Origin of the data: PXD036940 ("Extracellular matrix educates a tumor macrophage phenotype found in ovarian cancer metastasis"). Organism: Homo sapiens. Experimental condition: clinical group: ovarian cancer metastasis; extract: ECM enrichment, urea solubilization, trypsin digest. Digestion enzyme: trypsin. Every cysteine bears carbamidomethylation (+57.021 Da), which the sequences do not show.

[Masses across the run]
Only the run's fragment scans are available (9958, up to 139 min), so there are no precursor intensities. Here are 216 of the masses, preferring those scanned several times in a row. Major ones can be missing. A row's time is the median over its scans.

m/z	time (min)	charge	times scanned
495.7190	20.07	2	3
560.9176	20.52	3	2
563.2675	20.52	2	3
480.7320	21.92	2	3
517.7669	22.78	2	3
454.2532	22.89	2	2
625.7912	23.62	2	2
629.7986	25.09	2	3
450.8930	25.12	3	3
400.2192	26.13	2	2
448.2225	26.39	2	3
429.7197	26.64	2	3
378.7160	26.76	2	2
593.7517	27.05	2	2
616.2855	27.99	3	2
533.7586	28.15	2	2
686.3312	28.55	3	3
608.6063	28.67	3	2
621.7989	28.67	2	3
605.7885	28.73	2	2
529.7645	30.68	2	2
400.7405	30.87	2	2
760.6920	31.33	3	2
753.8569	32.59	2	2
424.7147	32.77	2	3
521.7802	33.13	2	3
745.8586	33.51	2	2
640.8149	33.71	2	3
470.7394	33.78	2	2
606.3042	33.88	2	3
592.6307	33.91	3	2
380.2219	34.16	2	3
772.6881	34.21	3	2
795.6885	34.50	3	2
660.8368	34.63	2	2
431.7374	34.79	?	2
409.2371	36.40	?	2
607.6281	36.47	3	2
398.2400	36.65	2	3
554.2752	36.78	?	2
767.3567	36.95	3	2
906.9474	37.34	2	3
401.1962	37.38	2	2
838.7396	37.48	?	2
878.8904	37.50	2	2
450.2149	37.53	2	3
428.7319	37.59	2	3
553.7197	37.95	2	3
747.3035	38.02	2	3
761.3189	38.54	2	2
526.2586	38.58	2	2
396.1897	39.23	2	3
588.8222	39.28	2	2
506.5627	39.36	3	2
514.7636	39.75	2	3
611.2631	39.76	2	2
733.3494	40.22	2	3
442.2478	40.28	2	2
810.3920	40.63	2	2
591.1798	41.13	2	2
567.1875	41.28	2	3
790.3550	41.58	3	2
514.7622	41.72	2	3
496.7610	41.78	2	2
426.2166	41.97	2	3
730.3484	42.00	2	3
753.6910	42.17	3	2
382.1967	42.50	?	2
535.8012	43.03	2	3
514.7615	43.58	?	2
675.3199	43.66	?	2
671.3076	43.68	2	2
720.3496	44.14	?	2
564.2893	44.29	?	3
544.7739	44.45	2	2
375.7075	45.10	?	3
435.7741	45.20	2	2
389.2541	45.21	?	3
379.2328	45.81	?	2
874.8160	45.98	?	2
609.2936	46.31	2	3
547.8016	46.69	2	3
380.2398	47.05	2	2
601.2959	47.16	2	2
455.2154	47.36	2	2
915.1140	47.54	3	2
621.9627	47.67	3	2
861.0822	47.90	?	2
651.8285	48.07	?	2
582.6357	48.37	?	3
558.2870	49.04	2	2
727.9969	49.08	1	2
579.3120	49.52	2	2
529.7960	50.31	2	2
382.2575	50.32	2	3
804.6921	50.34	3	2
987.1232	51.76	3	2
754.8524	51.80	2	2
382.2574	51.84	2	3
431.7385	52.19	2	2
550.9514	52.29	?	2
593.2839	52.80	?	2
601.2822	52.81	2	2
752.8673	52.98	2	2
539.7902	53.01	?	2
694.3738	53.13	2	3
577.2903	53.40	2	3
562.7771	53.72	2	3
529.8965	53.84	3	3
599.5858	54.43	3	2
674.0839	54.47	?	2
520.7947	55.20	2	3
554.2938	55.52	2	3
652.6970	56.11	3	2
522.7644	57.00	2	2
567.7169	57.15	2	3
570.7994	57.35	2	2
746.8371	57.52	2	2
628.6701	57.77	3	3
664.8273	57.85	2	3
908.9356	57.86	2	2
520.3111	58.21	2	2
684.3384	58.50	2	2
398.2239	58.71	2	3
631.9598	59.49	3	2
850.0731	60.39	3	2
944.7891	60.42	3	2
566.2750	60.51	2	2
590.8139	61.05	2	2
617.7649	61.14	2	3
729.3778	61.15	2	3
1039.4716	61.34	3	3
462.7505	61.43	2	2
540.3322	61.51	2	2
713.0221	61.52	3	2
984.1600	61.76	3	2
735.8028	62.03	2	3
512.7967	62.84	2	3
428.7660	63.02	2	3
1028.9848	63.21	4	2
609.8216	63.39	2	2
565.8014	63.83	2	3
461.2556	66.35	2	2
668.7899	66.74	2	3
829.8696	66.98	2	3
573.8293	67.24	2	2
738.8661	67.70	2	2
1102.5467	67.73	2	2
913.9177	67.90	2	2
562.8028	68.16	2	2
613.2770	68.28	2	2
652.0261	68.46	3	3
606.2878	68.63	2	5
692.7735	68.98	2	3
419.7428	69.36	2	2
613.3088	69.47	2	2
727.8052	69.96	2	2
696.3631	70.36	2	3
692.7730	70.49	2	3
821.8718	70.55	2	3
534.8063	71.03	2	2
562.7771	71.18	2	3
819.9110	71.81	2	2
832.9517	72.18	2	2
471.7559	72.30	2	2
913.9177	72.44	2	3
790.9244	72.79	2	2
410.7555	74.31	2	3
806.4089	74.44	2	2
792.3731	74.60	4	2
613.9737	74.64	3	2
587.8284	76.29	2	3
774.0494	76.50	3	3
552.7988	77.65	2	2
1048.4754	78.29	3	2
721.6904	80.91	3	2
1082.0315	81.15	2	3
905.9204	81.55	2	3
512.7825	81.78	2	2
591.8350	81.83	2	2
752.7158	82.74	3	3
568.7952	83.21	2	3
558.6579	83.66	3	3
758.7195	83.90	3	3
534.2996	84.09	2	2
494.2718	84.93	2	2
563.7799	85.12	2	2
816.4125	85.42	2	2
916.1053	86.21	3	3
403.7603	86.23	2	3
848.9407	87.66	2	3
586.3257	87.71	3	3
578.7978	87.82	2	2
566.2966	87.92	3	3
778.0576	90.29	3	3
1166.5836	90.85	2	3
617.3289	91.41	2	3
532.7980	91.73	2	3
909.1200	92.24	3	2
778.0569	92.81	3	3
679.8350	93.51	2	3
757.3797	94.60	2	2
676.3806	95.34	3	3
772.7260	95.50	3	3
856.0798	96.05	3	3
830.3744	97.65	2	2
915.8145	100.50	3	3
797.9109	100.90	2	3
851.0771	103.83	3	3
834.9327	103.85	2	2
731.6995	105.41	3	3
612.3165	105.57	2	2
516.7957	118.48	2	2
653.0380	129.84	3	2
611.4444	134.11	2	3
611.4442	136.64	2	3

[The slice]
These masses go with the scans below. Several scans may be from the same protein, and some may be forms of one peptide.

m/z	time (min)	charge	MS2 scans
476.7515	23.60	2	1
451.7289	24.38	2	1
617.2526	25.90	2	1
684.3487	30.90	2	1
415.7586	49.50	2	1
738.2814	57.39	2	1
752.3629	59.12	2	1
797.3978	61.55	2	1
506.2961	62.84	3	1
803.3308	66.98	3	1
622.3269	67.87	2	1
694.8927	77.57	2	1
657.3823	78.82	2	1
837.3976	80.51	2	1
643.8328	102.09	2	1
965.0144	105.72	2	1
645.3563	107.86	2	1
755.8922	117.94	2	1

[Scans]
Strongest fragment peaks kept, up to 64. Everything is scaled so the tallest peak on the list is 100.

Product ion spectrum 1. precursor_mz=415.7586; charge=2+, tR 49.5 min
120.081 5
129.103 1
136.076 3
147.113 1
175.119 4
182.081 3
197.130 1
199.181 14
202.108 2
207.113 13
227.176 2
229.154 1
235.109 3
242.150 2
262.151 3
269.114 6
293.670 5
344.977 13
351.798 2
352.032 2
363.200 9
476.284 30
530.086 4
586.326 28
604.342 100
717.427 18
Likeliest peptide: LLQLTSR
How sure: 99%
From: BOS complex subunit NOMO1 (NOMO1, Q15155) (or a close relative)
Interpreted peaks:
- y1, 175.119
- y2, 262.151
- y3, 363.200
- y4, 476.284
- y5, 604.342
- y6, 717.427
- b2, 227.176
- y5-H2O, 586.326
- y5-H2O++, 293.670
- a2, 199.181
- internal LQ, 242.150

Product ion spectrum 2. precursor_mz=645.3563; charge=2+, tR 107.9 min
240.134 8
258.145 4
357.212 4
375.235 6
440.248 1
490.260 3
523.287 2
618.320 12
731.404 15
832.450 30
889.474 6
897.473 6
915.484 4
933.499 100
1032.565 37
Likeliest peptide: [+43.0058]-TIVTTLQDSIR
How sure: 85%
Lower-ranked matches: other 15%
From: Thrombospondin-1 (THBS1, P07996)
Interpreted peaks:
- y3, 375.235
- y4, 490.260
- y5, 618.320
- y6, 731.404
- y7, 832.450
- y8, 933.499
- y9, 1032.565
- b2, 258.145
- b3, 357.212
- b8, 915.484
- b2-H2O, 240.134
- b4-H2O, 440.248
- b8-H2O, 897.473

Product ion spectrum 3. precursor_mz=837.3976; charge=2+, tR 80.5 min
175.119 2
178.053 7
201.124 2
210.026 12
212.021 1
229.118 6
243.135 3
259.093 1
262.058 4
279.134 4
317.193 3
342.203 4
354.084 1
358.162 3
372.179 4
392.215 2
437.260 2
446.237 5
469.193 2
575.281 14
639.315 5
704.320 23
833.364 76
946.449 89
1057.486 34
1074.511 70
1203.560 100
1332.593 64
Likeliest peptide: LDLEEQLEEEEAAR
How sure: 99%
From: Myosin-11 (MYH11, P35749)
Interpreted peaks:
- y1, 175.119
- y3, 317.193
- y4, 446.237
- y5, 575.281
- y6, 704.320
- y7, 833.364
- y8, 946.449
- y9, 1074.511
- y10, 1203.560
- y11, 1332.593
- b2, 229.118
- b3, 342.203
- y9-NH3, 1057.486
- a2, 201.124
- internal LE, 243.135
- internal EE, 259.093
- internal DLE, 358.162
- internal LEE, 372.179

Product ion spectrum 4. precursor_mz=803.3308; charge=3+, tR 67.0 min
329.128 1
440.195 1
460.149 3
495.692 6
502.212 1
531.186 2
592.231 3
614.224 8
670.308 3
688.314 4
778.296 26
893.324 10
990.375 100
Likeliest peptide: VSCPIMPCSN[+0.9840]ATVPDGECCPR
How sure: 90%
From: Thrombospondin-1 (THBS1, P07996)
Interpreted peaks:
- y4, 592.231
- y6, 778.296
- y7, 893.324
- y8, 990.375
- y8++, 495.692
- b6, 688.314
- b3-H2O, 329.128
- b6-H2O, 670.308
- internal PCSN[+0.9840], 460.149
- internal CPIM, 502.212
- internal PCSN[+0.9840]A, 531.186

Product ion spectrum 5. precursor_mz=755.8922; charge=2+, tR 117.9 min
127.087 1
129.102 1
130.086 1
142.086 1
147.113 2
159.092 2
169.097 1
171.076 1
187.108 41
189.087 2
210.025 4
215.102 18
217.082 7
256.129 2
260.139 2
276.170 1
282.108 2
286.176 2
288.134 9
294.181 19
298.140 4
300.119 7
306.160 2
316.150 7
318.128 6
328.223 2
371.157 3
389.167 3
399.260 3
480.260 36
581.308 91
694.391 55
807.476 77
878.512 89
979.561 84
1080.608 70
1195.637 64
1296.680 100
Likeliest peptide: DVTDTTALITWFK
How sure: 99%
From: Tenascin (TNC, P24821)
Interpreted peaks:
- y1, 147.113
- y2, 294.181
- y3, 480.260
- y4, 581.308
- y5, 694.391
- y6, 807.476
- y7, 878.512
- y8, 979.561
- y9, 1080.608
- y10, 1195.637
- y11, 1296.680
- b2, 215.102
- b3, 316.150
- y1-H2O, 129.102
- y1-NH3, 130.086
- y2-H2O, 276.170
- b3-H2O, 298.140
- a2, 187.108
- internal TD-CO, 189.087
- internal TD, 217.082
- internal TW-CO, 260.139
- internal TAL, 286.176
- internal TW, 288.134
- internal TDT-H2O, 300.119
- internal TDT, 318.128
- internal LIT, 328.223
- internal DTTA, 389.167
- internal TALI, 399.260
- immonium W, 159.092

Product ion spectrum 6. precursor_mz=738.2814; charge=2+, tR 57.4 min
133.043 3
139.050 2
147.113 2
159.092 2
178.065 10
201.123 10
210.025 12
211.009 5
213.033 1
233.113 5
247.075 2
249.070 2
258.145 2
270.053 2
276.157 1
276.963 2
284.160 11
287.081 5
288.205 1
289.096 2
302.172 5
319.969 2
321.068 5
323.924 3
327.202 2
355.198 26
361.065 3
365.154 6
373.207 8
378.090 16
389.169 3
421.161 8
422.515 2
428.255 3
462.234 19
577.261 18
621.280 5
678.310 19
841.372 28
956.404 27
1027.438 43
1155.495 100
Likeliest peptide: CCGAAN[+0.9840]YTDWEK
How sure: 99%
From: CD63 antigen (CD63, P08962)
Interpreted peaks:
- y1, 147.113
- y2, 276.157
- y3, 462.234
- y4, 577.261
- y5, 678.310
- y6, 841.372
- y7, 956.404
- y8, 1027.438
- y10, 1155.495
- b2, 321.068
- b3, 378.090
- y2-H2O, 258.145
- a1, 133.043
- internal CGA, 289.096
- immonium W, 159.092

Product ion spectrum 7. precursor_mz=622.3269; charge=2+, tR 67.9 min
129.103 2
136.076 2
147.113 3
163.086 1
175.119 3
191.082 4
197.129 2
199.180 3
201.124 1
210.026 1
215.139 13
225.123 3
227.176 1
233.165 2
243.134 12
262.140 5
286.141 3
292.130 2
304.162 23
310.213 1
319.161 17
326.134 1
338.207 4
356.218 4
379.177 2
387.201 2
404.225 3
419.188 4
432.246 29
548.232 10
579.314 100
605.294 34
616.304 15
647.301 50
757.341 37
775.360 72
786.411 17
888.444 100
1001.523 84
Likeliest peptide: EILLQVEDER
How sure: 99%
From: Myosin-11 (MYH11, P35749)
Interpreted peaks:
- y1, 175.119
- y2, 304.162
- y3, 419.188
- y4, 548.232
- y5, 647.301
- y6, 775.360
- y7, 888.444
- y8, 1001.523
- b2, 243.134
- b3, 356.218
- y6-H2O, 757.341
- y6-H2O++, 379.177
- b2-H2O, 225.123
- b3-H2O, 338.207
- a2, 215.139
- internal IL-CO, 199.180
- internal IL, 227.176

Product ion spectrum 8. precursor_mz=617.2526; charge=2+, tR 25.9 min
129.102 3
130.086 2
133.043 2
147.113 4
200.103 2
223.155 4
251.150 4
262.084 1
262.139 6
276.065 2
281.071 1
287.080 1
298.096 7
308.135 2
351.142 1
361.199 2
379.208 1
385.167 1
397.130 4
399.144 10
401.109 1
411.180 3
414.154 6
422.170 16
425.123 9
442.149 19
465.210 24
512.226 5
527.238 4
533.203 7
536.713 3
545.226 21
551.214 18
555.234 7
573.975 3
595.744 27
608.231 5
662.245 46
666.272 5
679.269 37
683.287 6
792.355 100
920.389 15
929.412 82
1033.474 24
Likeliest peptide: [+43.0058]-TCHIQECDK
How sure: 85%
Lower-ranked matches: other 15%
From: Thrombospondin-1 (THBS1, P07996)
Interpreted peaks:
- y1, 147.113
- y2, 262.139
- y3, 422.170
- y4, 551.214
- y5, 679.269
- y6, 792.355
- y7, 929.412
- y7++, 465.210
- y8++, 545.226
- b3, 442.149
- b4, 555.234
- b5, 683.287
- y1-H2O, 129.102
- y1-NH3, 130.086
- y4-H2O, 533.203
- y5-NH3, 662.245
- y8-NH3++, 536.713
- b2-H2O, 287.080
- b5-NH3, 666.272
- a3, 414.154
- a4, 527.238
- internal HI-CO, 223.155
- internal HI, 251.150
- internal CD, 276.065
- internal CH, 298.096
- internal HIQ, 379.208
- internal CHI, 411.180
- immonium C(cam), 133.043

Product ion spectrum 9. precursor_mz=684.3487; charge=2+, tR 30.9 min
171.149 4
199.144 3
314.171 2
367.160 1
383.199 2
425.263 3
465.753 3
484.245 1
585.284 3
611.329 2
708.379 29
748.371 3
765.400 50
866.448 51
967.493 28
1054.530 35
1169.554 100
Likeliest peptide: VVN[+0.9840]STTGPGEHLR
How sure: 99%
From: Thrombospondin-1 (THBS1, P07996)
Interpreted peaks:
- y3, 425.263
- y5, 611.329
- y6, 708.379
- y7, 765.400
- y7++, 383.199
- y8, 866.448
- y9, 967.493
- y9++, 484.245
- y10, 1054.530
- y11, 1169.554
- y11++, 585.284
- b2, 199.144
- b3, 314.171
- y7-NH3, 748.371
- a2, 171.149

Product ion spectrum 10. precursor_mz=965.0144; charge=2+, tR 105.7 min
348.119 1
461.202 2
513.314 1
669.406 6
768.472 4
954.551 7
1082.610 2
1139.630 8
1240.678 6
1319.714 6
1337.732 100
Likeliest peptide: LN[+0.9840]YSLPTGQWVGVQLPR
How sure: 95%
From: Tenascin (TNC, P24821)
Interpreted peaks:
- y4, 513.314
- y6, 669.406
- y7, 768.472
- y8, 954.551
- y9, 1082.610
- y10, 1139.630
- y11, 1240.678
- y12, 1337.732
- y12-H2O, 1319.714
- b4-H2O, 461.202

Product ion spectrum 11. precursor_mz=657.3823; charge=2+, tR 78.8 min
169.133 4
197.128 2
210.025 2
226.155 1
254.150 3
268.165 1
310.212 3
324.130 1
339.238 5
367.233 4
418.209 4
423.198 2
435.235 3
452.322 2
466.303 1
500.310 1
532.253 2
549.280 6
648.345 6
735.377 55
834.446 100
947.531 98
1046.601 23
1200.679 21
Likeliest peptide: IGPVLVSVNPYR
How sure: 99%
From: Unconventional myosin-Ic (MYO1C, O00159)
Interpreted peaks:
- y3, 435.235
- y4, 549.280
- y5, 648.345
- y6, 735.377
- y7, 834.446
- y8, 947.531
- y9, 1046.601
- y11, 1200.679
- b3, 268.165
- b4, 367.233
- y3-NH3, 418.209
- y4-NH3, 532.253
- a4, 339.238
- internal PV-CO, 169.133
- internal PV, 197.128
- internal GPV, 254.150
- internal PVL, 310.212

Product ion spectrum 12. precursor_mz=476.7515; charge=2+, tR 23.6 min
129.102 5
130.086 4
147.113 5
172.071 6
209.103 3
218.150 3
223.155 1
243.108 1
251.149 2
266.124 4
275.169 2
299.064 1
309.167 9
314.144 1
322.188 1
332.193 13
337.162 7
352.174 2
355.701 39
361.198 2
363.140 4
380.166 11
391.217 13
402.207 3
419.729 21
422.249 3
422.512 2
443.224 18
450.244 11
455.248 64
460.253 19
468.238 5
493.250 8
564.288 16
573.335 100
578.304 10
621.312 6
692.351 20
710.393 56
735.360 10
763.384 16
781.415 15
Likeliest peptide: [+43.0058]-AGAHLQGGAK
How sure: 85%
Lower-ranked matches: other 15%
From: Glyceraldehyde-3-phosphate dehydrogenase (GAPDH, P04406)
Interpreted peaks:
- y1, 147.113
- y2, 218.150
- y3, 275.169
- y4, 332.193
- y5, 460.253
- y6, 573.335
- y7, 710.393
- y7++, 355.701
- y8++, 391.217
- y9++, 419.729
- b2, 172.071
- b3, 243.108
- b4, 380.166
- b5, 493.250
- b6, 621.312
- b8, 735.360
- y1-H2O, 129.102
- y1-NH3, 130.086
- y5-NH3, 443.224
- a4, 352.174
- prec-NH3++, 468.238
- internal AH, 209.103
- internal HL-CO, 223.155
- internal HL, 251.149
- internal GAH, 266.124
- internal QGGA, 314.144
- internal AHL, 322.188
- internal AHLQ, 450.244

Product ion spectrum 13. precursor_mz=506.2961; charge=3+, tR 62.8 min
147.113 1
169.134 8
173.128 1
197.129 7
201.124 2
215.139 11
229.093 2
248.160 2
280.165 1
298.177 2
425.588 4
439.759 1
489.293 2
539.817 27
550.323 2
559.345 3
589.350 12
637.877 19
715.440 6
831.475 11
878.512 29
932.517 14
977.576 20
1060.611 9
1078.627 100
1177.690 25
Likeliest peptide: EIPVTVYRPTLTK
How sure: 99%
From: a variant or close relative of Periostin (POSTN, Q15063)
Interpreted peaks:
- y1, 147.113
- y2, 248.160
- y5, 559.345
- y6, 715.440
- y7, 878.512
- y7++, 439.759
- y8, 977.576
- y8++, 489.293
- y9, 1078.627
- y9++, 539.817
- y10, 1177.690
- y10++, 589.350
- y11++, 637.877
- y11+++, 425.588
- y9-H2O, 1060.611
- a2, 215.139
- internal PV-CO, 169.134
- internal VT-CO, 173.128
- internal PV, 197.129
- internal VT, 201.124
- internal PVT-H2O, 280.165
- internal PVT, 298.177

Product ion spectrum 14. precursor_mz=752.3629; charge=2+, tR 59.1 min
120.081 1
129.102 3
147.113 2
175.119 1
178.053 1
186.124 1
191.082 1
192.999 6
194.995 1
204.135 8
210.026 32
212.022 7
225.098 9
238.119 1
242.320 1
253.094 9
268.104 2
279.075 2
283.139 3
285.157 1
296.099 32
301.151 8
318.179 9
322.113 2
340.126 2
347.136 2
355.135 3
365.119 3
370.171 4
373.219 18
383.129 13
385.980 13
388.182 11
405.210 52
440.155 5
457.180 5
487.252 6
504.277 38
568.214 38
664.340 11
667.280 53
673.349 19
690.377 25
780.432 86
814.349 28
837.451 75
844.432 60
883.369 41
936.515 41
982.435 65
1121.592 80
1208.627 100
Likeliest peptide: [+43.0058]-DHSGQVFSVVSNGK
How sure: 90%
From: Thrombospondin-1 (THBS1, P07996)
Interpreted peaks:
- y1, 147.113
- y2, 204.135
- y3, 318.179
- y4, 405.210
- y5, 504.277
- y7, 690.377
- y8, 837.451
- y9, 936.515
- y11, 1121.592
- y12, 1208.627
- y13++, 673.349
- b2, 296.099
- b3, 383.129
- b4, 440.155
- b5, 568.214
- b6, 667.280
- b7, 814.349
- y1-H2O, 129.102
- y2-H2O, 186.124
- y3-NH3, 301.151
- y4-NH3, 388.182
- y5-NH3, 487.252
- y13-H2O++, 664.340
- b3-H2O, 365.119
- b8-H2O, 883.369
- b9-H2O, 982.435
- a2, 268.104
- a3, 355.135
- internal HS, 225.098
- internal GQV, 285.157
- immonium F, 120.081

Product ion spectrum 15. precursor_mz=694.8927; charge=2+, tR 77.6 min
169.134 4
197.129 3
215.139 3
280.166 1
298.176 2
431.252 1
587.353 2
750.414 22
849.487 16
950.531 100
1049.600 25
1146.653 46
Relative to scan 13, this peptide measures about 128.10 Da lighter. Shifted by that mass: scan 13's y5 to 431.252 (y4 here), y6 to 587.353 (y5 here), y7 to 750.414 (y6 here), y8 to 849.487 (y7 here), y9 to 950.531 (y8 here).
Likeliest peptide: EIPVTVYRPTLT
How sure: 99%
From: a variant or close relative of Periostin (POSTN, Q15063)
Interpreted peaks:
- y4, 431.252
- y5, 587.353
- y6, 750.414
- y7, 849.487
- y8, 950.531
- y9, 1049.600
- y10, 1146.653
- a2, 215.139
- internal PV-CO, 169.134
- internal PV, 197.129
- internal PVT-H2O, 280.166
- internal PVT, 298.176

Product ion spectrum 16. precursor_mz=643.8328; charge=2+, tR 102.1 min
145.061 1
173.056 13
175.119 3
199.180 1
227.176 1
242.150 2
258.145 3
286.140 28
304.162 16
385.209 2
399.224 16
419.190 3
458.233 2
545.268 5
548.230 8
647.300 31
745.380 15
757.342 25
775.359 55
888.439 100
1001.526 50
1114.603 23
Relative to scan 7, this peptide measures about 43.01 Da heavier. The peaks in common include scan 7's y1, y2, y3, y4, y5, y6, y7 and y8. Shifted by that mass: that scan's b2 to 286.140, b3 to 399.224.
Likeliest peptide: [+43.0058]-EILLQVEDER
How sure: 90%
From: Myosin-11 (MYH11, P35749)
Interpreted peaks:
- y1, 175.119
- y2, 304.162
- y3, 419.190
- y4, 548.230
- y5, 647.300
- y6, 775.359
- y7, 888.439
- y8, 1001.526
- y9, 1114.603
- b1, 173.056
- b2, 286.140
- b3, 399.224
- y6-H2O, 757.342
- a1, 145.061
- a2, 258.145
- internal IL-CO, 199.180
- internal IL, 227.176
- internal LQ, 242.150

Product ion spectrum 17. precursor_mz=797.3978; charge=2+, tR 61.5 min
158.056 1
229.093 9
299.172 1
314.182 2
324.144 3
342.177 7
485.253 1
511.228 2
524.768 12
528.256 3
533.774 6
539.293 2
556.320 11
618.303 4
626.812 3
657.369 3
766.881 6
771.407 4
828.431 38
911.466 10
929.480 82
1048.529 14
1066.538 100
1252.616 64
Likeliest peptide: [+43.0058]-NALWHTGNTPGQVR
How sure: 85%
Lower-ranked matches: other 15%
From: Thrombospondin-1 (THBS1, P07996) (or a close relative)
Interpreted peaks:
- y5, 556.320
- y6, 657.369
- y7, 771.407
- y8, 828.431
- y9, 929.480
- y10, 1066.538
- y10++, 533.774
- y11, 1252.616
- y11++, 626.812
- b1, 158.056
- b2, 229.093
- b3, 342.177
- b4, 528.256
- y5-NH3, 539.293
- y9-H2O, 911.466
- y10-H2O, 1048.529
- y10-H2O++, 524.768
- y11-NH3++, 618.303
- b4-NH3, 511.228
- a3, 314.182
- internal WH, 324.144

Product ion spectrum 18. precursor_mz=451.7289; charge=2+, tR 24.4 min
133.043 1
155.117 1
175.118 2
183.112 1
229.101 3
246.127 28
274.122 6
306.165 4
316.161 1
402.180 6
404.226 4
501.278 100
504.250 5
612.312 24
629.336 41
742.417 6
Likeliest peptide: CLQPATGR
How sure: 99%
From: Tenascin (TNC, P24821) (or a close relative)
Interpreted peaks:
- y1, 175.118
- y4, 404.226
- y5, 501.278
- y6, 629.336
- y7, 742.417
- b2, 274.122
- b3, 402.180
- y3-NH3, 316.161
- y6-NH3, 612.312
- y6-H2O++, 306.165
- a1, 133.043
- a2, 246.127

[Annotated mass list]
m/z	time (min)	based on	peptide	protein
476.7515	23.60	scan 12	[+43.0058]-AGAHLQGGAK	GAPDH
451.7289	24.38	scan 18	CLQPATGR	TNC (or a close relative)
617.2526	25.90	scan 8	[+43.0058]-TCHIQECDK	THBS1
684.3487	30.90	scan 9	VVN[+0.9840]STTGPGEHLR	THBS1
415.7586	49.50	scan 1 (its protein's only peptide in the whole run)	LLQLTSR	NOMO1 (or a close relative) (rests on one peptide)
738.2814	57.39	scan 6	CCGAAN[+0.9840]YTDWEK	CD63
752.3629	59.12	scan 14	[+43.0058]-DHSGQVFSVVSNGK	THBS1
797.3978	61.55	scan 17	[+43.0058]-NALWHTGNTPGQVR	THBS1 (or a close relative)
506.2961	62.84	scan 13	EIPVTVYRPTLTK	a variant or close relative of POSTN
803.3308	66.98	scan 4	VSCPIMPCSN[+0.9840]ATVPDGECCPR	THBS1
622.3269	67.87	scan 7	EILLQVEDER	MYH11
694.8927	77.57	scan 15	EIPVTVYRPTLT	a variant or close relative of POSTN
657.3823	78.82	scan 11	IGPVLVSVNPYR	MYO1C
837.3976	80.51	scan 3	LDLEEQLEEEEAAR	MYH11
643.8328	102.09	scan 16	[+43.0058]-EILLQVEDER	MYH11
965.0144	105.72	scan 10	LN[+0.9840]YSLPTGQWVGVQLPR	TNC
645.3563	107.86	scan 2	[+43.0058]-TIVTTLQDSIR	THBS1
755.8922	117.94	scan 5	DVTDTTALITWFK	TNC

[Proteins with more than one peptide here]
- Scans 2, 4, 8, 9, 14 and 17: 6 peptides of Thrombospondin-1 (THBS1, P07996). These scans cover residues 111-124, 289-299, 351-371, 422-430 and 1065-1091 of its 1170 residues. 1 of the peptides could also come from a close relative.
- Scans 3, 7 and 16: 2 peptides of Myosin-11 (MYH11, P35749). These scans cover residues 953-966 and 1853-1862 of its 1972 residues.
- Scans 5, 10 and 18: 3 peptides of Tenascin (TNC, P24821). These scans cover residues 147-154, 813-825 and 1017-1033 of its 2201 residues. 1 of the peptides could also come from a close relative.
- Scans 13 and 15: 2 peptides of Periostin (POSTN, Q15063) or of its close relatives.